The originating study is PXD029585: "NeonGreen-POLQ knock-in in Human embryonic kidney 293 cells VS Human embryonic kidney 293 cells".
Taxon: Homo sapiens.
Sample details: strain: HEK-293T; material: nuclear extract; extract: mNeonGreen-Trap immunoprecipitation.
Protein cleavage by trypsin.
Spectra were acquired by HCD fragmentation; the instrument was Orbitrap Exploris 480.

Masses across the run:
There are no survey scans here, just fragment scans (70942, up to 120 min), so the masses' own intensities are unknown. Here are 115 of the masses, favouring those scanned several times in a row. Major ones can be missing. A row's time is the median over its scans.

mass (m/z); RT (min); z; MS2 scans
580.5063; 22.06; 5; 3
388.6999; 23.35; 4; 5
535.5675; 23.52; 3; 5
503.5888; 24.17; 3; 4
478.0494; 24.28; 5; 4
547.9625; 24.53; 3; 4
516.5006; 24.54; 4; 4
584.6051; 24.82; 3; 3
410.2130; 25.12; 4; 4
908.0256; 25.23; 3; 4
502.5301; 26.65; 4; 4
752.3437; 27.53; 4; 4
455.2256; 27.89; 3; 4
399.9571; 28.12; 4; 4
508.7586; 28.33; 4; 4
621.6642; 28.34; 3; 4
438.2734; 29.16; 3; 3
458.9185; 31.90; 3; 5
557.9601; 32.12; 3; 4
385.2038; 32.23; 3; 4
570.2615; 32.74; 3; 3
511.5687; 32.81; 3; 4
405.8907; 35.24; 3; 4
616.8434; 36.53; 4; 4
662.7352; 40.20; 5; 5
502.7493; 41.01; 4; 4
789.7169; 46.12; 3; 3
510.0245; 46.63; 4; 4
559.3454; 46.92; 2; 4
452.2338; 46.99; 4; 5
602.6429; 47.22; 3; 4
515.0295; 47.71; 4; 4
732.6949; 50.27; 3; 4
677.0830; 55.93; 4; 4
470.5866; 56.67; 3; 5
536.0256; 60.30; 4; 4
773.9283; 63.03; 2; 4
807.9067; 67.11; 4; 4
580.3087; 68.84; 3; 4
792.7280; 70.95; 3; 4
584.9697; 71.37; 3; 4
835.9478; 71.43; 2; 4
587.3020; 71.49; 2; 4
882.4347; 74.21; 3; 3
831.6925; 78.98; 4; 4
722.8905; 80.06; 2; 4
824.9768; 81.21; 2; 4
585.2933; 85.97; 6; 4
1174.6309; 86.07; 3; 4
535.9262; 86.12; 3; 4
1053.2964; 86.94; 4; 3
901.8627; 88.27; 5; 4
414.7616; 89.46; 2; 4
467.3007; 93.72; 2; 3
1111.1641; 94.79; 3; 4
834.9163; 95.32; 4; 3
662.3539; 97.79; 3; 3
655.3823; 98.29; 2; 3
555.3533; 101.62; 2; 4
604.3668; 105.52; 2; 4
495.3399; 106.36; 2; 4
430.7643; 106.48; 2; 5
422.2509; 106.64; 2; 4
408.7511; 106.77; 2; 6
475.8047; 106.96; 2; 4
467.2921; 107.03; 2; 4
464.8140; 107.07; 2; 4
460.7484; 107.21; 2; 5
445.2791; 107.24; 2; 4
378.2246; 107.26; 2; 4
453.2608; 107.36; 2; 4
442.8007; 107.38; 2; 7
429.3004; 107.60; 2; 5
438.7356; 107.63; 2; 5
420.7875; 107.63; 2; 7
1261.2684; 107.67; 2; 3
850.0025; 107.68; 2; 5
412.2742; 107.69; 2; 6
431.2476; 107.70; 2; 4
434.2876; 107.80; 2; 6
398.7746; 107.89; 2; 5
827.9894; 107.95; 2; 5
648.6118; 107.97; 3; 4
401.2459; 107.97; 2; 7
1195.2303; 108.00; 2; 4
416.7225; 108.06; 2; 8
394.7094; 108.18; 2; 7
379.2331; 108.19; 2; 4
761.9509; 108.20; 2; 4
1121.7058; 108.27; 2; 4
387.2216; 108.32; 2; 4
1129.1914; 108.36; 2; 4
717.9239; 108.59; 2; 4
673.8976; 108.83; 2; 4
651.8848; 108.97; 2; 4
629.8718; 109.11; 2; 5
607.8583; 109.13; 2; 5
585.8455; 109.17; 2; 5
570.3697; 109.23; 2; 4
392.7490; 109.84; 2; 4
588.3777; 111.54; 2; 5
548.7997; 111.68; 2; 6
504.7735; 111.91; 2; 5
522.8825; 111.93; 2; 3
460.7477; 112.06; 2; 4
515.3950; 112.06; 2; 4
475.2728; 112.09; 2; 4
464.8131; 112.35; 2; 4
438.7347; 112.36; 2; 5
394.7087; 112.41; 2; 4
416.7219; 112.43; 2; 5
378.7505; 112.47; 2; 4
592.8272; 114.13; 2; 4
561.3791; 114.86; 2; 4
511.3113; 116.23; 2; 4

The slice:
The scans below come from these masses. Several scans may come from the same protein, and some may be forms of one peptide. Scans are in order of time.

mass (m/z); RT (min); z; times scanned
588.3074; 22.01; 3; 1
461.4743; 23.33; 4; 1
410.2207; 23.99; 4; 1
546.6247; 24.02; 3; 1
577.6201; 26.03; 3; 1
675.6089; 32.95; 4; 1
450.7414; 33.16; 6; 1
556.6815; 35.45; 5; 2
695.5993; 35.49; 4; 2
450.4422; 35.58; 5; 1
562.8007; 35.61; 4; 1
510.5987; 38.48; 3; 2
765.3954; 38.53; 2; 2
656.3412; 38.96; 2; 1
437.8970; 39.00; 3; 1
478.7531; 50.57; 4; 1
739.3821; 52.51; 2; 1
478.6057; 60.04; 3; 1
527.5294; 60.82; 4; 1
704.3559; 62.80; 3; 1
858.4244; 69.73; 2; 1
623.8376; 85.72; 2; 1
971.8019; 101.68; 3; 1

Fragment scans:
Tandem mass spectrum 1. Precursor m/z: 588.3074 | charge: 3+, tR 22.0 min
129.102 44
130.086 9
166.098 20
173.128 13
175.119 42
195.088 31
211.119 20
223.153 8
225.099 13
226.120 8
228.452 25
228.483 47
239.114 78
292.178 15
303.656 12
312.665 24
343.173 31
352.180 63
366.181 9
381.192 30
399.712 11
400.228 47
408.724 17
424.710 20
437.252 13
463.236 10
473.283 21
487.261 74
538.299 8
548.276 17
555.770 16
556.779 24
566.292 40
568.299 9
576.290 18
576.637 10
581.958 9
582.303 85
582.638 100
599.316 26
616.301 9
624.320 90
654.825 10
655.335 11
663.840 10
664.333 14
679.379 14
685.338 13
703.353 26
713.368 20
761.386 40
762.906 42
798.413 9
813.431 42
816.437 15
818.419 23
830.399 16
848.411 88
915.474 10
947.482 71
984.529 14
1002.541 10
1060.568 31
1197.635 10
Ion assignments: 175.119 y1 +R, 400.228 y3 +PQ, 487.261 y4 +S, 624.320 y5 +H, 312.665 y5++, 761.386 y6 +H, 381.192 y6++, 848.411 y7 +S, 424.710 y7++, 947.482 y8 +V, 1060.568 y9 +L, 1197.635 y10 +H, 599.316 y10++, 663.840 y11++ +E, 713.368 y12++ +V, 762.906 y13++ +V, 813.431 y14++ +T, 239.114 b2 +HT, 437.252 b4 +VV, 566.292 b5 +E, 703.353 b6 +H, 352.180 b6++, 816.437 b7 +L, 408.724 b7++, 1002.541 b9 +VS, 303.656 y5-H2O++, 830.399 y7-H2O, 654.825 y11-H2O++, 655.335 y11-NH3++, 548.276 b5-H2O, 685.338 b6-H2O, 343.173 b6-H2O++, 399.712 b7-H2O++, 984.529 b9-H2O, 211.119 a2, 538.299 a5, 582.303 p-H2O+++, 582.638 p-NH3+++, 225.099 internal SH, 226.120 internal PQ, 366.181 internal VEH
ID: HTVVEHLVSHHSPQR (0.99)
Source protein: Zinc finger protein 362 (ZNF362, Q5T0B9)

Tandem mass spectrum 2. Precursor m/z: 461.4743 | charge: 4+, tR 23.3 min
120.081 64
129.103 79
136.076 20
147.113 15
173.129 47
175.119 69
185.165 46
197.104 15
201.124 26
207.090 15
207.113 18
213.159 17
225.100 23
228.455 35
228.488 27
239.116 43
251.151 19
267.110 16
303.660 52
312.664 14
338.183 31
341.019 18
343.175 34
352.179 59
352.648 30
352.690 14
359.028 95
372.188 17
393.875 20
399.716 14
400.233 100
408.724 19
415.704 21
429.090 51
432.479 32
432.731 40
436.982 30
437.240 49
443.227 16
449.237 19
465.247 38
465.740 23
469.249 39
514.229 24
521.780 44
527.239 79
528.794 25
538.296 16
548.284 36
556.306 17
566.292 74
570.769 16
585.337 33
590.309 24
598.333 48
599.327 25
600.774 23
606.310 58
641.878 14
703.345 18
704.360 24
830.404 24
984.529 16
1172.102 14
Against scan 1, this peptide measures about 79.97 Da heavier. Recurring here: that scan's b2, b5, b6, b6++, b7++, y1 and y3. Shifted by that mass, divided by the ion's charge: scan 1's y5++ to 352.648.
Ion assignments: 175.119 y1 +R, 400.233 y3 +PQ, 352.648 y5++ +HS[+79.9663], 514.229 y8++ +VSH, 570.769 y9++ +L, 239.116 b2 +HT, 338.183 b3 +V, 566.292 b5 +VE, 703.345 b6 +H, 352.179 b6++, 408.724 b7++ +L, 469.249 y4-H3PO4, 606.310 y5-H3PO4, 303.660 y5-H3PO4++, 372.188 y6-H3PO4++, 830.404 y7-H3PO4, 415.704 y7-H3PO4++, 465.247 y8-H3PO4++, 521.780 y9-H3PO4++, 590.309 y10-H3PO4++, 704.360 y12-H3PO4++, 548.284 b5-H2O, 343.175 b6-H2O++, 399.716 b7-H2O++, 984.529 b9-H2O, 538.296 a5, 436.982 p-H3PO4++++, 173.129 internal TV-CO, 185.165 internal LV-CO, 197.104 internal SH-CO, 201.124 internal TV, 213.159 internal LV, 225.100 internal SH, 251.151 internal HL, 267.110 internal EH
ID: HTVVEHLVSHHS[+79.9663]PQR (0.99)
Source protein: Zinc finger protein 362 (ZNF362, Q5T0B9)

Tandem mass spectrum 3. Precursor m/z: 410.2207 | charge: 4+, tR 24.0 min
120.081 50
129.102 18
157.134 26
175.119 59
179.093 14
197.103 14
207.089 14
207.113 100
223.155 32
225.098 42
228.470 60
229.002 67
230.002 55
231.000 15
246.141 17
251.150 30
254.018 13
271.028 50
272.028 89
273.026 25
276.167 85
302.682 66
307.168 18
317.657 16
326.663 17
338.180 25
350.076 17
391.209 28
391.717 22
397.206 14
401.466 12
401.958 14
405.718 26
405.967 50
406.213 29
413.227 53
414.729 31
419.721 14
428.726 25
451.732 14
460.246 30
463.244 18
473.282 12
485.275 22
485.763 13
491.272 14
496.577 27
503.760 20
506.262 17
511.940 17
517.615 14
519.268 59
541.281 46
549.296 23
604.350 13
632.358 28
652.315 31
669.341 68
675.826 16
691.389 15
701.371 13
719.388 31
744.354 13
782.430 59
Ion assignments: 175.119 y1 +R, 276.167 y2 +T, 413.227 y3 +H, 207.113 y3++, 541.281 y4 +Q, 669.341 y5 +Q, 782.430 y6 +L, 391.717 y6++, 460.246 y7++ +H, 307.168 y7+++, 503.760 y8++ +S, 517.615 y12+++, 391.209 b3 +SFR, 519.268 b4 +Q, 632.358 b5 +L, 719.388 b6 +S, 428.726 b7++ +H, 485.275 b8++ +L, 549.296 b9++ +Q, 652.315 y5-NH3, 326.663 y5-NH3++, 451.732 y7-NH3++, 701.371 b6-H2O, 419.721 b7-H2O++, 491.272 a4, 691.389 a6, 405.718 p-H2O++++, 405.967 p-NH3++++, 197.103 internal SH-CO, 207.089 internal SH-H2O, 223.155 internal HL-CO, 225.098 internal SH, 251.150 internal HL, 338.180 internal LSH, 120.081 F immonium, 406.213 p-NH3++++ isotope
ID: SFRQLSHLQQHTR (0.99)
Source protein: Zinc finger protein 362 (ZNF362, Q5T0B9) (or a close relative)

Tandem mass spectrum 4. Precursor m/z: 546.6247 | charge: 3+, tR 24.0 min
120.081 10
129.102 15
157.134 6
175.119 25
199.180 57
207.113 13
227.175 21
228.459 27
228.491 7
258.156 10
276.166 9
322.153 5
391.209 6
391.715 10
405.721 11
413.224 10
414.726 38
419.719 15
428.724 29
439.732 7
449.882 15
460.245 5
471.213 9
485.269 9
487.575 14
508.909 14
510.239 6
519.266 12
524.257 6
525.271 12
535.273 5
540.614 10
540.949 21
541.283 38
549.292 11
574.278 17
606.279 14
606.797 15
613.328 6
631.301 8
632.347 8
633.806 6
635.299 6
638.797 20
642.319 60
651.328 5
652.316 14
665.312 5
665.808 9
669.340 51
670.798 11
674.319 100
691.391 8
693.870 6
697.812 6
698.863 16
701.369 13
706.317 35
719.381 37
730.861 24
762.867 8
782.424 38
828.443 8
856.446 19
The same neutral mass as scan 3, at another charge and at about the same time. Recurring here: that scan's y2, y3, y3++, y4, y5, y6, y6++ and y7++.
Ion assignments: 175.119 y1 +R, 276.166 y2 +T, 413.224 y3 +H, 207.113 y3++, 541.283 y4 +Q, 669.340 y5 +Q, 782.424 y6 +L, 391.715 y6++, 460.245 y7++ +H, 391.209 b3 +SFR, 519.266 b4 +Q, 632.347 b5 +L, 719.381 b6 +S, 856.446 b7 +H, 428.724 b7++, 485.269 b8++ +L, 549.292 b9++ +Q, 613.328 b10++ +Q, 258.156 y2-H2O, 524.257 y4-NH3, 651.328 y5-H2O, 652.316 y5-NH3, 693.870 y11-NH3++, 701.369 b6-H2O, 419.719 b7-H2O++, 691.391 a6, 828.443 a7, 540.614 p-H2O+++, 540.949 p-NH3+++, 120.081 F immonium
ID: SFRQLSHLQQHTR (0.99)
Source protein: Zinc finger protein 362 (ZNF362, Q5T0B9) (or a close relative)

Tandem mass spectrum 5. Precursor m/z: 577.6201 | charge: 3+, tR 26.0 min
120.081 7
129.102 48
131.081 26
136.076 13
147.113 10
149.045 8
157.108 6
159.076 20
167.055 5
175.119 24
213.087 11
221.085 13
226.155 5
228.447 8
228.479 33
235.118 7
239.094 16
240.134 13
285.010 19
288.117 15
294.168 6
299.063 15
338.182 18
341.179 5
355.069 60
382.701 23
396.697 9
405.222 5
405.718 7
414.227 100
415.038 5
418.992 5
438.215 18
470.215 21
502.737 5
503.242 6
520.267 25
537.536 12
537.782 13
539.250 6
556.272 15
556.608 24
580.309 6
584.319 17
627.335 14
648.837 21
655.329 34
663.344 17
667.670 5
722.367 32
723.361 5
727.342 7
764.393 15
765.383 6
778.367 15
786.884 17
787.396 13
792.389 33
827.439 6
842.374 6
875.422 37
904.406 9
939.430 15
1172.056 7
Ion assignments: 175.119 y1 +R, 827.439 y7, 414.227 y7++, 520.267 y9++ +PD, 584.319 y10++ +K, 648.837 y11++ +E, 722.367 y12++ +F, 786.884 y13++ +E, 159.076 b2 +SA, 288.117 b3 +E, 904.406 b8, 157.108 y1-H2O, 405.222 y7-H2O++, 405.718 y7-NH3++, 778.367 y13-NH3++, 131.081 a2, 341.179 internal KPD, 120.081 F immonium
ID: SAEFEKPDPTRNPSR (0.99)
Source protein: Zinc finger CCHC domain-containing protein 17 (ZCCHC17, Q9NP64)
Looks chimeric with: RHPTYHPDM[+15.9949]IEYR (3+), giving 294.168 b2, 338.182 y2, 580.309 y4, 655.329 b5, 727.342 y5, 792.389 b6, 842.374 y6

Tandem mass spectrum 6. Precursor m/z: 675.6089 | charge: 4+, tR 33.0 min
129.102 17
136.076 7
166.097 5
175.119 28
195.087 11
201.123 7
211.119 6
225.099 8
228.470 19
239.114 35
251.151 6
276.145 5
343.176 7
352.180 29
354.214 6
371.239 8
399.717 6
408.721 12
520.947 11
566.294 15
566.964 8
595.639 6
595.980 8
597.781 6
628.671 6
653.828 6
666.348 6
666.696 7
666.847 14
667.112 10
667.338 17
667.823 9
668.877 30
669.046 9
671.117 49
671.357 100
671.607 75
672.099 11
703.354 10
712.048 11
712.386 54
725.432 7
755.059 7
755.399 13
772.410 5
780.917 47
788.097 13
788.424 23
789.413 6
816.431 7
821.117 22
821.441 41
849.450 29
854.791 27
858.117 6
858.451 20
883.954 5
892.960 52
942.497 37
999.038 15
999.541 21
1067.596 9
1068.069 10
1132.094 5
Compared with scan 1, the neutral mass is about 936.51 Da heavier. The peaks in common include that scan's b2, b5, b6, b6++, b7, b7++ and y1. Shifted by that mass, divided by the ion's charge: scan 1's y5++ to 780.917 (y14++ here), y6++ to 849.450 (y15++ here), y7++ to 892.960 (y16++ here), y11++ to 1132.094 (y20++ here).
Ion assignments: 175.119 y1 +R, 371.239 y3 +PV, 725.432 y7, 668.877 y12++, 712.386 y13++ +S, 780.917 y14++ +H, 520.947 y14+++, 849.450 y15++ +H, 892.960 y16++ +S, 595.639 y16+++, 942.497 y17++ +V, 628.671 y17+++, 999.038 y18++ +L, 712.048 y19+++ +H, 1132.094 y20++ +E, 755.059 y20+++, 788.097 y21+++ +V, 821.117 y22+++ +V, 854.791 y23+++ +T, 239.114 b2 +HT, 566.294 b5 +VVE, 703.354 b6 +H, 352.180 b6++, 816.431 b7 +L, 408.721 b7++, 354.214 y3-NH3, 772.410 y14-NH3++, 883.954 y16-H2O++, 343.176 b6-H2O++, 399.717 b7-H2O++, 211.119 a2, 671.117 p-H2O++++, 671.357 p-NH3++++, 201.123 internal TV, 225.099 internal SH, 251.151 internal HL, 671.607 p-NH3++++ isotope, 755.399 y20+++ isotope, 999.541 y18++ isotope
ID: HTVVEHLVSHHSPQRTESPGIPVR (0.99)
Source protein: Zinc finger protein 362 (ZNF362, Q5T0B9)

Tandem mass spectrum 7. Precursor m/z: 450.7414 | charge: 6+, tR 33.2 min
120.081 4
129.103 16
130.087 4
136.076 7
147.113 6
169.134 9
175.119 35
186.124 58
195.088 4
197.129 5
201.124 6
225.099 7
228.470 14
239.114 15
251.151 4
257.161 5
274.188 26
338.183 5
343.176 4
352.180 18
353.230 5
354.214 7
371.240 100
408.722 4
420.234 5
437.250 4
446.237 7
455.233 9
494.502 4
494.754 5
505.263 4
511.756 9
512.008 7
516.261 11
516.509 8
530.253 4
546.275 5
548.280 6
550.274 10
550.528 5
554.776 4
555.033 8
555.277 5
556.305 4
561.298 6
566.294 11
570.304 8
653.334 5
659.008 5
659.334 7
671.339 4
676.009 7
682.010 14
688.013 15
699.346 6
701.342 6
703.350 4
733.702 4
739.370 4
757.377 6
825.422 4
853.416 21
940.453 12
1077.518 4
The same neutral mass as scan 6, in a different charge state and at about the same time. The peaks in common include that scan's b2, b5, b6, b6++, b7++, y1 and y3.
Ion assignments: 175.119 y1 +R, 274.188 y2 +V, 371.240 y3 +P, 186.124 y3++, 239.114 b2 +HT, 338.183 b3 +V, 437.250 b4 +V, 566.294 b5 +E, 703.350 b6 +H, 352.180 b6++, 408.722 b7++ +L, 570.304 b10++ +VSH, 455.233 b12+++ +HS, 659.008 b17+++, 688.013 b18+++ +S, 739.370 b20+++ +PG, 257.161 y2-NH3, 353.230 y3-H2O, 354.214 y3-NH3, 548.280 b5-H2O, 343.176 b6-H2O++, 561.298 b10-H2O++, 169.134 internal PV-CO, 197.129 internal PV, 201.124 internal TV, 225.099 internal SH, 251.151 internal HL, 699.346 internal PQRTES
ID: HTVVEHLVSHHSPQRTESPGIPVR (0.99)
Source protein: Zinc finger protein 362 (ZNF362, Q5T0B9)

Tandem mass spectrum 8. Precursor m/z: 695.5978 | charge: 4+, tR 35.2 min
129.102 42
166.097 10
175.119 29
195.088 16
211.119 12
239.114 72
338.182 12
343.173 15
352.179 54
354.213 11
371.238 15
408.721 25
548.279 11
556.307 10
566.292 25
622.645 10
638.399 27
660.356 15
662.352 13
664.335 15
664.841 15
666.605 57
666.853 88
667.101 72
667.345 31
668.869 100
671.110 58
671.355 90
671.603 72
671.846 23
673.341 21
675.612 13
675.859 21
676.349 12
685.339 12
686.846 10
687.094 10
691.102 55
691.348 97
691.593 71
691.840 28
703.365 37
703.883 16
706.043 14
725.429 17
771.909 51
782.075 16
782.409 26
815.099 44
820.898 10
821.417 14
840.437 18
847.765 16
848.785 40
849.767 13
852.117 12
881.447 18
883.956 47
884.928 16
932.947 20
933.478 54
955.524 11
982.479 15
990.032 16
Relative to scan 6, this peptide measures about 79.96 Da heavier. Recurring here: scan 6's b2, b5, b6++, b7++, y1, y3, y7 and y12++. Moved by the same mass, divided by the ion's charge: that scan's y14++ to 820.898, y16++ to 932.947, y17++ to 982.479, y22+++ to 847.765, y23+++ to 881.447.
Ion assignments: 175.119 y1 +R, 371.238 y3 +PV, 638.399 y6 +PGI, 725.429 y7 +S, 955.524 y9 +TE, 668.869 y12++ +PQR, 820.898 y14++ +HS[+79.9663], 932.947 y16++ +SH, 982.479 y17++ +V, 847.765 y22+++, 881.447 y23+++ +T, 239.114 b2 +HT, 338.182 b3 +V, 566.292 b5 +VE, 352.179 b6++ +H, 408.721 b7++ +L, 354.213 y3-NH3, 660.356 y12-NH3++, 771.909 y14-H3PO4++, 840.437 y15-H3PO4++, 883.956 y16-H3PO4++, 990.032 y18-H3PO4++, 548.279 b5-H2O, 685.339 b6-H2O, 343.173 b6-H2O++, 673.341 b12-H3PO4++, 211.119 a2, 671.110 p-H3PO4++++, 691.102 p-H2O++++, 691.348 p-NH3++++, 671.355 p-H3PO4++++ isotope, 671.603 p-H3PO4++++ 2nd isotope, 691.593 p-NH3++++ isotope, 691.840 p-NH3++++ 2nd isotope
ID: HTVVEHLVSHHS[+79.9663]PQRTESPGIPVR (0.75)
Source protein: Zinc finger protein 362 (ZNF362, Q5T0B9), if the peptide is right

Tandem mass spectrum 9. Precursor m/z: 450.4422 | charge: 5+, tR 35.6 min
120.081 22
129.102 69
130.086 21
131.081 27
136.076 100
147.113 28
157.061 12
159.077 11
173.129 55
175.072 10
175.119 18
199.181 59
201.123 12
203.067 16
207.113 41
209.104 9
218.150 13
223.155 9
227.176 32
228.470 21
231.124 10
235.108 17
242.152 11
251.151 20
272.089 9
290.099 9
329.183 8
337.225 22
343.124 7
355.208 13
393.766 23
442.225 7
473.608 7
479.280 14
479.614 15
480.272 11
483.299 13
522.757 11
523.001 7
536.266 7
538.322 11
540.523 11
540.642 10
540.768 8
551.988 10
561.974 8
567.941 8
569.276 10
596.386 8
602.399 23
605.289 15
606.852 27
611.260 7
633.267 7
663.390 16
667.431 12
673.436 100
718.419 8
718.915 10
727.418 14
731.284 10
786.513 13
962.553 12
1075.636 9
Ion assignments: 147.113 y1 +K, 218.150 y2 +A, 355.208 y3 +H, 483.299 y4 +K, 242.152 y4++, 596.386 y5 +I, 667.431 y6 +A, 962.553 y9 +SAH, 1075.636 y10 +L, 538.322 y10++, 606.852 y11++ +H, 663.390 y12++ +I, 727.418 y13++ +Q, 551.988 y15+++ +SL, 235.108 b2 +AY, 129.102 y1-H2O, 130.086 y1-NH3, 201.123 y2-NH3, 718.419 y13-H2O++, 718.915 y13-NH3++, 207.113 a2, 272.089 internal SDS-H2O, 290.099 internal SDS, 329.183 internal SLQ, 136.076 Y immonium
ID: AYSDSASLQIHLSAHAIKHAK (0.99)
Source protein: Zinc finger protein 362 (ZNF362, Q5T0B9)

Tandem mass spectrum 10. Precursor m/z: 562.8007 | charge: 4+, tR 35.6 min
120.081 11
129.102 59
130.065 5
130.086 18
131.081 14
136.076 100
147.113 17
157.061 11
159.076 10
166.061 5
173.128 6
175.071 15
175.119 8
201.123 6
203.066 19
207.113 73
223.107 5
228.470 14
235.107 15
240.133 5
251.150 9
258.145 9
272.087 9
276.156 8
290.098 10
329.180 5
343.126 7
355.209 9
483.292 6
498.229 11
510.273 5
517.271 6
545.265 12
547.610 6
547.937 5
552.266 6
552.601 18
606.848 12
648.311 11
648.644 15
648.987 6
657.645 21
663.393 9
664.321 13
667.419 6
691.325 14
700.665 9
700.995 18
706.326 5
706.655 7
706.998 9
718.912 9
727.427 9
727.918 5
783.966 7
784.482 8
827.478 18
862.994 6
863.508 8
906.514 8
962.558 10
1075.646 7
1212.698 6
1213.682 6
Same neutral mass as scan 9, at another charge and at about the same time. Shared peaks include scan 9's y1, y3, y6, y9, y10, y11++, y12++ and y13++.
Ion assignments: 147.113 y1 +K, 355.209 y3 +HA, 667.419 y6 +AIK, 962.558 y9 +SAH, 1075.646 y10 +L, 1212.698 y11 +H, 606.848 y11++, 663.393 y12++ +I, 727.427 y13++ +Q, 783.966 y14++ +L, 827.478 y15++ +S, 862.994 y16++ +A, 906.514 y17++ +S, 235.107 b2 +AY, 129.102 y1-H2O, 130.086 y1-NH3, 201.123 y2-NH3, 718.912 y13-NH3++, 207.113 a2, 131.081 internal SA-CO, 159.076 internal SA, 175.071 internal SD-CO, 203.066 internal SD, 251.150 internal IH, 272.087 internal SDS-H2O, 290.098 internal SDS, 329.180 internal SLQ, 136.076 Y immonium
ID: AYSDSASLQIHLSAHAIKHAK (0.99)
Source protein: Zinc finger protein 362 (ZNF362, Q5T0B9)

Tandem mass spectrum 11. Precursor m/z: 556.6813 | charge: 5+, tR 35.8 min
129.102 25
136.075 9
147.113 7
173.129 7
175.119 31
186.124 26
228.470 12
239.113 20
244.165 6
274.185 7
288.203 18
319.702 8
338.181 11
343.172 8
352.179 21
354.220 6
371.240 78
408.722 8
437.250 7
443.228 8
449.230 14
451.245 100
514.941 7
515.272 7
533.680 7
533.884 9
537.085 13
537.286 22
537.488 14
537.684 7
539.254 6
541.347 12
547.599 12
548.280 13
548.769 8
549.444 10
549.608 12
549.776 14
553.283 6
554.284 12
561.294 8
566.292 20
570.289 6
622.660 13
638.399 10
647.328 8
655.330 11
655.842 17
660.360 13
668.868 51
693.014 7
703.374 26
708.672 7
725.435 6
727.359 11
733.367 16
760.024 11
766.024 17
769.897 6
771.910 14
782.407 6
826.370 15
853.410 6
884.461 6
Compared with scan 6, this peptide measures about 79.96 Da heavier. The peaks in common include that scan's b2, b5, b6++, b7++, y1, y3, y7 and y12++. Moved by the same mass, divided by the ion's charge: scan 6's y14+++ to 547.599.
Ion assignments: 175.119 y1 +R, 274.185 y2 +V, 371.240 y3 +P, 186.124 y3++, 541.347 y5 +GI, 638.399 y6 +P, 319.702 y6++, 725.435 y7 +S, 668.868 y12++, 547.599 y14+++ +HS[+79.9663], 693.014 y18+++, 239.113 b2 +HT, 338.181 b3 +V, 437.250 b4 +V, 566.292 b5 +E, 352.179 b6++ +H, 408.722 b7++ +L, 766.024 b20+++, 660.360 y12-NH3++, 703.374 y13-H3PO4++, 771.910 y14-H3PO4++, 548.280 b5-H2O, 343.172 b6-H2O++, 561.294 b10-H2O++, 826.370 b14-NH3++, 537.085 p-H3PO4^5, 553.283 p-NH3^5, 537.286 p-H3PO4^5 isotope, 537.488 p-H3PO4^5 2nd isotope
ID: HTVVEHLVSHHS[+79.9663]PQRTESPGIPVR (0.95)
Source protein: Zinc finger protein 362 (ZNF362, Q5T0B9)

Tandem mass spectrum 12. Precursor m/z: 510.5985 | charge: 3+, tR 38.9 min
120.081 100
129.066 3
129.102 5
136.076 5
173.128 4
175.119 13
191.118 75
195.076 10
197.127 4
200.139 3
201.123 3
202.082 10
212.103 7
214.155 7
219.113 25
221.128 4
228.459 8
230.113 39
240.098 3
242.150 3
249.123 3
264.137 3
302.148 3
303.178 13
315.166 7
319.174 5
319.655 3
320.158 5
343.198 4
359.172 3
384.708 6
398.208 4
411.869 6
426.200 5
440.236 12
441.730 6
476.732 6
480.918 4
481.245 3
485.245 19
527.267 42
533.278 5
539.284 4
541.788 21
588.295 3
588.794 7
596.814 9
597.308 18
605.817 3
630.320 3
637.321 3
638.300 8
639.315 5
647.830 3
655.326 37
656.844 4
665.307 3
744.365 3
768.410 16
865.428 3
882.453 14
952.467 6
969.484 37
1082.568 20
Ion assignments: 175.119 y1 +R, 303.178 y2 +Q, 440.236 y3 +H, 527.267 y4 +S, 264.137 y4++, 655.326 y5 +Q, 768.410 y6 +L, 384.708 y6++, 882.453 y7 +N, 441.730 y7++, 969.484 y8 +S, 485.245 y8++, 1082.568 y9 +L, 541.788 y9++, 605.817 y10++ +Q, 219.113 b2 +AF, 320.158 b3 +T, 637.321 y5-H2O, 638.300 y5-NH3, 319.655 y5-NH3++, 865.428 y7-NH3, 952.467 y8-NH3, 476.732 y8-NH3++, 533.278 y9-NH3++, 596.814 y10-H2O++, 597.308 y10-NH3++, 647.830 y11-NH3++, 302.148 b3-H2O, 630.320 b6-H2O, 744.365 b7-H2O, 191.118 a2, 173.128 internal LS-CO, 201.123 internal LS, 202.082 internal SN, 212.103 internal TQ-H2O, 214.155 internal QL-CO, 221.128 internal FT-CO, 230.113 internal TQ, 242.150 internal QL, 249.123 internal FT, 315.166 internal LSN, 343.198 internal TQL, 120.081 F immonium
ID: AFTQLSNLQSHQR (0.99)
Source protein: Zinc finger protein 362 (ZNF362, Q5T0B9)

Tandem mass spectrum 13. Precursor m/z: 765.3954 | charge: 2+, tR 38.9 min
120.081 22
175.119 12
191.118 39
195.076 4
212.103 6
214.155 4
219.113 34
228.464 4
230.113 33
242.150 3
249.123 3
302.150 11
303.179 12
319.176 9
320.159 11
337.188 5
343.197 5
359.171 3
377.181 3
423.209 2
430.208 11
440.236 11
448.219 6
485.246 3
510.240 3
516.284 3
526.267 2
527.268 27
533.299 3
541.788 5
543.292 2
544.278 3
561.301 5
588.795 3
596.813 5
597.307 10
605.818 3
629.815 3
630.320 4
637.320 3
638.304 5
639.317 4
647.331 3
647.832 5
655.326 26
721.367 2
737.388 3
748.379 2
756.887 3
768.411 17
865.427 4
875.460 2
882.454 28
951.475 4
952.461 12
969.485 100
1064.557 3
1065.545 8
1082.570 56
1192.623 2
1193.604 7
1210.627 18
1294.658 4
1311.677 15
The same neutral mass as scan 12, in a different charge state and at about the same time. Recurring here: that scan's y5, y6, y7, y8, y8++, y9, y9++ and y10++.
Ion assignments: 175.119 y1 +R, 303.179 y2 +Q, 440.236 y3 +H, 527.268 y4 +S, 655.326 y5 +Q, 768.411 y6 +L, 882.454 y7 +N, 969.485 y8 +S, 485.246 y8++, 1082.570 y9 +L, 541.788 y9++, 1210.627 y10 +Q, 605.818 y10++, 1311.677 y11 +T, 219.113 b2 +AF, 320.159 b3 +T, 448.219 b4 +Q, 561.301 b5 +L, 875.460 b8 +SNL, 423.209 y3-NH3, 510.240 y4-NH3, 637.320 y5-H2O, 638.304 y5-NH3, 865.427 y7-NH3, 951.475 y8-H2O, 952.461 y8-NH3, 1064.557 y9-H2O, 1065.545 y9-NH3, 1192.623 y10-H2O, 1193.604 y10-NH3, 596.813 y10-H2O++, 597.307 y10-NH3++, 1294.658 y11-NH3, 647.331 y11-H2O++, 647.832 y11-NH3++, 721.367 y12-NH3++, 302.150 b3-H2O, 430.208 b4-H2O, 543.292 b5-H2O, 544.278 b5-NH3, 630.320 b6-H2O, 191.118 a2, 756.887 p-NH3++, 212.103 internal TQ-H2O, 214.155 internal QL-CO, 230.113 internal TQ, 242.150 internal QL, 249.123 internal FT, 343.197 internal TQL, 359.171 internal FTQ-H2O, 377.181 internal FTQ, 120.081 F immonium
ID: AFTQLSNLQSHQR (0.99)
Source protein: Zinc finger protein 362 (ZNF362, Q5T0B9)

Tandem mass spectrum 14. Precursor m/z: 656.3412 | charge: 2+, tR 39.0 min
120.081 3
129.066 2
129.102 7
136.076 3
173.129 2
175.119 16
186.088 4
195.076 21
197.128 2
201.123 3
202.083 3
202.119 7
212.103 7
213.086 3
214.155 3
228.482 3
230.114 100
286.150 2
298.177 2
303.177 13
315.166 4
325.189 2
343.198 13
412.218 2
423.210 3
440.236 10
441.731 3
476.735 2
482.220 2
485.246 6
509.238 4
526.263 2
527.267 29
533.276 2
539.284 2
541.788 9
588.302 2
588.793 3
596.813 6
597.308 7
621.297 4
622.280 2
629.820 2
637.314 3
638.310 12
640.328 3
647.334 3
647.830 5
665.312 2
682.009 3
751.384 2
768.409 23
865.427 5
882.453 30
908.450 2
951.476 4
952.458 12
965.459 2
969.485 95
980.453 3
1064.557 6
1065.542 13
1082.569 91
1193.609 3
Against scan 12, the neutral mass is about 218.11 Da lighter. Shared peaks include that scan's y4, y6, y7, y7++, y8, y8++, y9 and y9++.
Ion assignments: 175.119 y1 +R, 303.177 y2 +Q, 440.236 y3 +H, 527.267 y4 +S, 768.409 y6 +LQ, 882.453 y7 +N, 441.731 y7++, 969.485 y8 +S, 485.246 y8++, 1082.569 y9 +L, 541.788 y9++, 230.114 b2 +TQ, 343.198 b3 +L, 286.150 y2-NH3, 423.210 y3-NH3, 637.314 y5-H2O, 751.384 y6-NH3, 865.427 y7-NH3, 951.476 y8-H2O, 952.458 y8-NH3, 476.735 y8-NH3++, 1064.557 y9-H2O, 1065.542 y9-NH3, 533.276 y9-NH3++, 1193.609 y10-NH3, 596.813 y10-H2O++, 597.308 y10-NH3++, 212.103 b2-H2O, 213.086 b2-NH3, 325.189 b3-H2O, 412.218 b4-H2O, 526.263 b5-H2O, 640.328 b6-NH3, 202.119 a2, 647.334 p-H2O++, 647.830 p-NH3++, 173.129 internal LS-CO, 201.123 internal LS, 202.083 internal SN, 315.166 internal LSN
ID: TQLSNLQSHQR (0.99)
Source protein: Zinc finger protein 362 (ZNF362, Q5T0B9)

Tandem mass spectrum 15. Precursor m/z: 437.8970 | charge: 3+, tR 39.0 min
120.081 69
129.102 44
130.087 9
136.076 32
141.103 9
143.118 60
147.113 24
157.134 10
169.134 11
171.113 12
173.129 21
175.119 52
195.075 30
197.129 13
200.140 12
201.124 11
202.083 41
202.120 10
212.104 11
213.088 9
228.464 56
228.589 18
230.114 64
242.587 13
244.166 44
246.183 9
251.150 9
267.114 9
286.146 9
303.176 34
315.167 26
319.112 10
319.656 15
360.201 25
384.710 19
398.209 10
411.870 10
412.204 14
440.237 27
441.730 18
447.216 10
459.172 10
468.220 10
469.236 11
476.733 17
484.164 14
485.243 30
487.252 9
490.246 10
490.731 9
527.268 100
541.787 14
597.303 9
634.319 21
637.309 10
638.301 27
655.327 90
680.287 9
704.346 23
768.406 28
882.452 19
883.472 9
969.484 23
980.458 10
The same neutral mass as scan 14, at another charge and at about the same time. Recurring here: scan 14's y3, y4, y6, y7, y7++, y8, y8++ and y9++.
Ion assignments: 175.119 y1 +R, 303.176 y2 +Q, 440.237 y3 +H, 527.268 y4 +S, 655.327 y5 +Q, 768.406 y6 +L, 384.710 y6++, 882.452 y7 +N, 441.730 y7++, 969.484 y8 +S, 485.243 y8++, 541.787 y9++ +L, 230.114 b2 +TQ, 286.146 y2-NH3, 637.309 y5-H2O, 638.301 y5-NH3, 319.656 y5-NH3++, 476.733 y8-NH3++, 597.303 y10-NH3++, 212.104 b2-H2O, 213.088 b2-NH3, 202.120 a2, 173.129 internal LS-CO, 201.124 internal LS, 202.083 internal SN, 315.167 internal LSN
ID: TQLSNLQSHQR (0.99)
Source protein: Zinc finger protein 362 (ZNF362, Q5T0B9)

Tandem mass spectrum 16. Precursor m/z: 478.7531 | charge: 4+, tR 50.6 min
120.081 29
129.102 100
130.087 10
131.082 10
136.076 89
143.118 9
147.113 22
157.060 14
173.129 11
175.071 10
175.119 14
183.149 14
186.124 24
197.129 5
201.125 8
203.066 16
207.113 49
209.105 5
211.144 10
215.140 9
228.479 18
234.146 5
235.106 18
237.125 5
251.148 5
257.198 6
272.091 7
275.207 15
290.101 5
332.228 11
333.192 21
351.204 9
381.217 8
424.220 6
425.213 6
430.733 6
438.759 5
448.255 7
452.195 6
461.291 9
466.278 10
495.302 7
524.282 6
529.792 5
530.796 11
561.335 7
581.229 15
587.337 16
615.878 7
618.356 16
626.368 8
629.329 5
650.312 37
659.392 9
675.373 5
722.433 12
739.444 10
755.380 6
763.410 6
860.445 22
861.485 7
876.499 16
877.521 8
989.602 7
Against scan 10, this peptide measures about 336.19 Da lighter. Shared peaks include scan 10's b2 and y1. Moved by the same mass, divided by the ion's charge: that scan's y9 to 626.368 (y6 here), y10 to 739.444 (y7 here), y11 to 876.499 (y8 here), y11++ to 438.759 (y8++ here), y12++ to 495.302 (y9++ here).
Ion assignments: 147.113 y1 +K, 626.368 y6, 739.444 y7 +L, 876.499 y8 +H, 438.759 y8++, 989.602 y9 +I, 495.302 y9++, 615.878 y11++ +LQ, 659.392 y12++ +S, 235.106 b2 +AY, 129.102 y1-H2O, 130.087 y1-NH3, 722.433 y7-NH3, 207.113 a2, 272.091 internal SDS-H2O, 290.101 internal SDS, 136.076 Y immonium
ID: AYSDSASLQIHLSAHAIK (0.90)
Source protein: Zinc finger protein 362 (ZNF362, Q5T0B9)

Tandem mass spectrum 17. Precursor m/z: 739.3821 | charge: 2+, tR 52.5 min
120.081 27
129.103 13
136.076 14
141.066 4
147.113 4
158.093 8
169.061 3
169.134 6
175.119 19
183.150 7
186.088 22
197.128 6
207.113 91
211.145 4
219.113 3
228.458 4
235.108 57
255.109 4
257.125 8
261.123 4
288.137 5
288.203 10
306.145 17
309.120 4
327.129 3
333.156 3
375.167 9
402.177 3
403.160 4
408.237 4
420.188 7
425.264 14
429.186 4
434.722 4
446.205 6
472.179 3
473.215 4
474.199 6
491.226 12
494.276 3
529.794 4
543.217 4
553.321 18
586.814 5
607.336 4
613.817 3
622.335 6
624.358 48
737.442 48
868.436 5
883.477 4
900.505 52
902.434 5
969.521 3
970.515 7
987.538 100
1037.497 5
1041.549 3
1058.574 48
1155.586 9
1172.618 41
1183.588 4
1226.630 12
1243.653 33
Ion assignments: 175.119 y1 +R, 288.203 y2 +L, 425.264 y3 +H, 553.321 y4 +Q, 624.358 y5 +A, 737.442 y6 +L, 900.505 y7 +Y, 987.538 y8 +S, 494.276 y8++, 1058.574 y9 +A, 529.794 y9++, 1172.618 y10 +N, 586.814 y10++, 1243.653 y11 +A, 622.335 y11++, 235.108 b2 +SF, 306.145 b3 +A, 420.188 b4 +N, 491.226 b5 +A, 158.093 y1-NH3, 408.237 y3-NH3, 607.336 y5-NH3, 883.477 y7-NH3, 969.521 y8-H2O, 970.515 y8-NH3, 1041.549 y9-NH3, 1155.586 y10-NH3, 1226.630 y11-NH3, 613.817 y11-NH3++, 288.137 b3-H2O, 402.177 b4-H2O, 403.160 b4-NH3, 473.215 b5-H2O, 474.199 b5-NH3, 207.113 a2, 186.088 internal AN, 219.113 internal FA, 257.125 internal ANA, 333.156 internal FAN, 120.081 F immonium, 136.076 Y immonium
ID: SFANASYLAQHLR (0.99)
Source protein: Zinc finger protein 362 (ZNF362, Q5T0B9)

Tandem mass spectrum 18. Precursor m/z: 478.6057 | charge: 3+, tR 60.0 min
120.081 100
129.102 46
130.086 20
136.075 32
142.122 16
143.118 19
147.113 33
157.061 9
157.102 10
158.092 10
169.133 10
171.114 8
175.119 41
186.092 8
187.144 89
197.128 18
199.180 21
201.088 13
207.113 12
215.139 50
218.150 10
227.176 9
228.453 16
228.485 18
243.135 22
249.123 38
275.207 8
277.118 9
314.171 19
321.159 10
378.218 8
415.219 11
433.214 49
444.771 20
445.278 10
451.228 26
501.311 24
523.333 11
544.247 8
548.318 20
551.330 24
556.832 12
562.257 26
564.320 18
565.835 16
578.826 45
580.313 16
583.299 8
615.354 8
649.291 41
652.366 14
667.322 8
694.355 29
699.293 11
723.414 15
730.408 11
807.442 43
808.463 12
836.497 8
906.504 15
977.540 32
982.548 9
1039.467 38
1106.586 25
Ion assignments: 147.113 y1 +K, 275.207 y2 +K, 378.218 y3 +C, 580.313 y5 +TT, 694.355 y6 +N, 807.442 y7 +L, 906.504 y8 +V, 977.540 y9 +A, 1106.586 y10 +E, 215.139 b2 +IT, 129.102 y1-H2O, 130.086 y1-NH3, 197.128 b2-H2O, 836.497 b8-H2O, 187.144 a2, 314.171 internal LEA, 415.219 internal TLEA
ID: ITLEAVLNTTCKK (0.99)
Source protein: Zinc finger CCHC domain-containing protein 17 (ZCCHC17, Q9NP64)

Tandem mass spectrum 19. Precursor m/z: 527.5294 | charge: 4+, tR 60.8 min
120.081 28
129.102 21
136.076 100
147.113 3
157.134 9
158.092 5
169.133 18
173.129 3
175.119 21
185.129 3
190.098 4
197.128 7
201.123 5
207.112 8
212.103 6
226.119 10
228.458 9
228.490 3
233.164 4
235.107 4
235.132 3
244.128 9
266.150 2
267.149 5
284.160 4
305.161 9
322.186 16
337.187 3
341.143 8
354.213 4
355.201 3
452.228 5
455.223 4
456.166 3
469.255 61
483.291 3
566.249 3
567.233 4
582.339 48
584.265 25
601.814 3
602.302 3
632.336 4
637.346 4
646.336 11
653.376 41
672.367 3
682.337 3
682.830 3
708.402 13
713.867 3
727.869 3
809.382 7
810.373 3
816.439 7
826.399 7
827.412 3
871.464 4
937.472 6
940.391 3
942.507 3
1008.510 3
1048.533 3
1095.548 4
Ion assignments: 175.119 y1 +R, 322.186 y2 +F, 469.255 y3 +F, 235.132 y3++, 582.339 y4 +L, 653.376 y5 +A, 816.439 y6 +Y, 244.128 b2 +KD, 455.223 b4 +PN, 584.265 b5 +E, 809.382 b7 +PQ, 937.472 b8 +K, 646.336 b12++, 727.869 b13++ +Y, 158.092 y1-NH3, 305.161 y2-NH3, 452.228 y3-NH3, 226.119 b2-H2O, 566.249 b5-H2O, 567.233 b5-NH3, 601.814 b11-H2O++, 602.302 b11-NH3++, 157.134 internal AL-CO, 169.133 internal PV-CO, 185.129 internal AL, 197.128 internal PV, 207.112 internal AY-CO, 212.103 internal PN, 235.107 internal AY, 266.150 internal PVS-H2O, 284.160 internal PVS, 341.143 internal PNE, 354.213 internal PQK, 120.081 F immonium, 136.076 Y immonium
ID: KDPNEPQKPVSAYALFFR (0.99)
Source protein: TOX high mobility group box family member 4 (TOX4, O94842) (or a close relative)

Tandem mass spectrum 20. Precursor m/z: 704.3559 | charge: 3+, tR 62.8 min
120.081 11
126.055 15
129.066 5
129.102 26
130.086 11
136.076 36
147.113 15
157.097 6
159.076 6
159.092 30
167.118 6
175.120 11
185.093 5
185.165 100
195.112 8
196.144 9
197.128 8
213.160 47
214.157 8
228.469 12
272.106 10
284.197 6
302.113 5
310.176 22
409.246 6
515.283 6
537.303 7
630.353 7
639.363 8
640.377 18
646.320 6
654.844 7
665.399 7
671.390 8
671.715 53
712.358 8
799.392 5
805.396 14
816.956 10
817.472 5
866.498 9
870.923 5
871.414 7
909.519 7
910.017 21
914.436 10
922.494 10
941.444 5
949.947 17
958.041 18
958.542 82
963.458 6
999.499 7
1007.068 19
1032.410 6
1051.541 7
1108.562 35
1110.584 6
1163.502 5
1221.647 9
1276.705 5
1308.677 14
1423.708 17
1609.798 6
Ion assignments: 147.113 y1 +K, 310.176 y2 +Y, 409.246 y3 +V, 537.303 y4 +Q, 665.399 y5 +K, 922.494 y7 +EQ, 1051.541 y8 +E, 1108.562 y9 +G, 1221.647 y10 +L, 1308.677 y11 +S, 654.844 y11++, 1423.708 y12 +D, 712.358 y12++, 1609.798 y13 +W, 805.396 y13++, 870.923 y14++ +M, 914.436 y15++ +S, 949.947 y16++ +A, 213.160 b2 +IV, 284.197 b3 +A, 129.102 y1-H2O, 130.086 y1-NH3, 941.444 y16-NH3++, 185.165 a2, 159.076 internal AS, 302.113 internal WD, 136.076 Y immonium, 159.092 W immonium
ID: IVASMWDSLGEEQKQVYK (0.99)
Source protein: TOX high mobility group box family member 4 (TOX4, O94842) (or a close relative)

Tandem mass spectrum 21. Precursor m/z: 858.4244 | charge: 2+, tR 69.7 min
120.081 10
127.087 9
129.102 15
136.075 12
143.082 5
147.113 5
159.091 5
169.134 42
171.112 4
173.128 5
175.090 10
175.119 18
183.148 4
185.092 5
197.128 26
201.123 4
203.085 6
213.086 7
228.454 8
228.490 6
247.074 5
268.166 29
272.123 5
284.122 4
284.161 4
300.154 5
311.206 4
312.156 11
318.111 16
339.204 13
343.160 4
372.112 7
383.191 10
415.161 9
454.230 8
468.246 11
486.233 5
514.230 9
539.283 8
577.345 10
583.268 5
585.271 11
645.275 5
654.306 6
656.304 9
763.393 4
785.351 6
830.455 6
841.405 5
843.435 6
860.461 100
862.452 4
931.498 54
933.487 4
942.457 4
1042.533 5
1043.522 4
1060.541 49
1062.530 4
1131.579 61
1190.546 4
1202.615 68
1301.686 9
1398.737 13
Ion assignments: 175.119 y1 +R, 577.345 y5, 860.461 y8 +PGE, 931.498 y9 +A, 1060.541 y10 +E, 1131.579 y11 +A, 1202.615 y12 +A, 1301.686 y13 +V, 1398.737 y14 +P, 203.085 b2 +AM, 318.111 b3 +D, 415.161 b4 +P, 514.230 b5 +V, 585.271 b6 +A, 656.304 b7 +A, 785.351 b8 +E, 843.435 y8-NH3, 1042.533 y10-H2O, 1043.522 y10-NH3, 175.090 a2, 143.082 internal AA, 169.134 internal PV-CO, 171.112 internal VA, 185.092 internal DP-CO, 197.128 internal PV, 213.086 internal DP, 247.074 internal MD, 268.166 internal PVA, 272.123 internal AAE, 284.122 internal PGE, 312.156 internal DPV, 339.204 internal PVAA, 343.160 internal AAEA, 383.191 internal DPVA, 468.246 internal PVAAE, 539.283 internal PVAAEA, 120.081 F immonium
ID: AMDPVAAEAPGEAFLAR (0.99)
Source protein: Serine/threonine-protein kinase 35 (STK35, Q8TDR2)

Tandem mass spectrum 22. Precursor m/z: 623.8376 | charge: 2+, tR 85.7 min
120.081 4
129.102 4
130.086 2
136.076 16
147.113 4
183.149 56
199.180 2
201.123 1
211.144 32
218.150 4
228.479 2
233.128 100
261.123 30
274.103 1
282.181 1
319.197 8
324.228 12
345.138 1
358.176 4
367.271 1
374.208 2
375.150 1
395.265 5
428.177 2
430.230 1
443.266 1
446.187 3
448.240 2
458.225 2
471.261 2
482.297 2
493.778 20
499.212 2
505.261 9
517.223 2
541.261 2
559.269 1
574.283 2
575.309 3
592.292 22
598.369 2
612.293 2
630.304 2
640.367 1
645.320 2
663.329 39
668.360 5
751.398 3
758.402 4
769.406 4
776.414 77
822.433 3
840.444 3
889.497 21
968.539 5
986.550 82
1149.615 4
Ion assignments: 147.113 y1 +K, 218.150 y2 +A, 319.197 y3 +T, 448.240 y4 +E, 505.261 y5 +G, 592.292 y6 +S, 663.329 y7 +A, 776.414 y8 +L, 889.497 y9 +I, 986.550 y10 +P, 493.778 y10++, 1149.615 y11 +Y, 575.309 y11++, 261.123 b2 +PY, 358.176 b3 +P, 471.261 b4 +I, 129.102 y1-H2O, 130.086 y1-NH3, 201.123 y2-NH3, 430.230 y4-H2O, 574.283 y6-H2O, 645.320 y7-H2O, 758.402 y8-H2O, 968.539 y10-H2O, 233.128 a2, 443.266 a4, 183.149 internal PI-CO, 211.144 internal PI, 274.103 internal SGE, 324.228 internal PIL, 345.138 internal ASGE, 374.208 internal YPI, 375.150 internal SGET, 395.265 internal PILA, 482.297 internal PILAS, 136.076 Y immonium
ID: PYPILASGETAK (0.99)
Source protein: Zinc finger protein 362 (ZNF362, Q5T0B9)

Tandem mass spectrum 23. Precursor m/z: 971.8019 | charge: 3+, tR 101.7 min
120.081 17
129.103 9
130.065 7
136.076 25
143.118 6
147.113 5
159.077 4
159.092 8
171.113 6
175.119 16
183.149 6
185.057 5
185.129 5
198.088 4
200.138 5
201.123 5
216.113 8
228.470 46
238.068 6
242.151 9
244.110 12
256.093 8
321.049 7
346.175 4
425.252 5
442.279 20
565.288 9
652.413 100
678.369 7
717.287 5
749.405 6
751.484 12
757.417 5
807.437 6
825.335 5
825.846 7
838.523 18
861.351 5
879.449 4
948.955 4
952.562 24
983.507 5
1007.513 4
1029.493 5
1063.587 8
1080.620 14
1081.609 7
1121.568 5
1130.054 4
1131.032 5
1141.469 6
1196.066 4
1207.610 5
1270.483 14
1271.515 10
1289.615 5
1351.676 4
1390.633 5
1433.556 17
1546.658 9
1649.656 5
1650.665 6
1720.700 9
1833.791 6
Ion assignments: 175.119 y1 +R, 442.279 y4 +PAV, 652.413 y6 +PL, 751.484 y7 +V, 838.523 y8 +S, 952.562 y9 +N, 1080.620 y10 +Q, 1141.469 b10, 1270.483 b11 +E, 1433.556 b12 +Y, 717.287 b12++, 1546.658 b13 +L, 1649.656 b14 +C, 825.335 b14++, 1720.700 b15 +A, 1833.791 b16 +L, 425.252 y4-NH3, 1063.587 y10-NH3, 185.057 b2-H2O, 256.093 b3-H2O, 143.118 internal AV-CO, 159.077 internal SA, 171.113 internal AV, 185.129 internal AL, 242.151 internal LQ, 120.081 F immonium, 136.076 Y immonium, 1650.665 b14 isotope
ID: DSAADFFSHYEYLCALQNSVPLPAVR (0.99)
Source protein: Centrosomal protein of 78 kDa (CEP78, Q5JTW2)

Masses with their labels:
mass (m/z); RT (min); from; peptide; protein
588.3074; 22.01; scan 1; HTVVEHLVSHHSPQR; ZNF362
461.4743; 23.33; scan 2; HTVVEHLVSHHS[+79.9663]PQR; ZNF362
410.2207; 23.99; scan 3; SFRQLSHLQQHTR; ZNF362 (or a close relative)
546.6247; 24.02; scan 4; SFRQLSHLQQHTR; ZNF362 (or a close relative)
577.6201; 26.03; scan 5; SAEFEKPDPTRNPSR; ZCCHC17
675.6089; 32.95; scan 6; HTVVEHLVSHHSPQRTESPGIPVR; ZNF362
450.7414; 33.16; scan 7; HTVVEHLVSHHSPQRTESPGIPVR; ZNF362
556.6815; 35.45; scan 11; HTVVEHLVSHHS[+79.9663]PQRTESPGIPVR; ZNF362
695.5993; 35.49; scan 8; HTVVEHLVSHHS[+79.9663]PQRTESPGIPVR (uncertain); ZNF362, if the peptide is right
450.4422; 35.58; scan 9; AYSDSASLQIHLSAHAIKHAK; ZNF362
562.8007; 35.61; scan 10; AYSDSASLQIHLSAHAIKHAK; ZNF362
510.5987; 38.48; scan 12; AFTQLSNLQSHQR; ZNF362
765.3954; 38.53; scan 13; AFTQLSNLQSHQR; ZNF362
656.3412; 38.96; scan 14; TQLSNLQSHQR; ZNF362
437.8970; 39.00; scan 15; TQLSNLQSHQR; ZNF362
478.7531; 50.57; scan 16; AYSDSASLQIHLSAHAIK; ZNF362
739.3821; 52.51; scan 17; SFANASYLAQHLR; ZNF362
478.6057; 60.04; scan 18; ITLEAVLNTTCKK; ZCCHC17
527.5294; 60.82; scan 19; KDPNEPQKPVSAYALFFR; TOX4 (or a close relative)
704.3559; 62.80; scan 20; IVASMWDSLGEEQKQVYK; TOX4 (or a close relative)
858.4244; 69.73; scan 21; AMDPVAAEAPGEAFLAR; STK35
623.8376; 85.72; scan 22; PYPILASGETAK; ZNF362
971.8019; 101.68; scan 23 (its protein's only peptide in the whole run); DSAADFFSHYEYLCALQNSVPLPAVR; CEP78 (rests on one peptide)

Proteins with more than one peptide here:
- Scans 1, 2, 3, 4, 6, 7, 9, 10, 11, 12, 13, 14, 15, 16, 17 and 22: 9 peptides of Zinc finger protein 362 (ZNF362, Q5T0B9). These scans cover residues 211-222, 263-275, 291-303, 321-333, 349-369 and 393-416 of its 420 residues. 1 of the peptides could also come from a close relative. Scan 8 may belong here too.
- Scans 5 and 18: 2 peptides of Zinc finger CCHC domain-containing protein 17 (ZCCHC17, Q9NP64). These scans cover residues 123-135 and 170-184 of its 241 residues.
- Scans 19 and 20: 2 peptides of TOX high mobility group box family member 4 (TOX4, O94842). These scans cover residues 218-235 and 256-273 of its 621 residues. Each could also come from a close relative.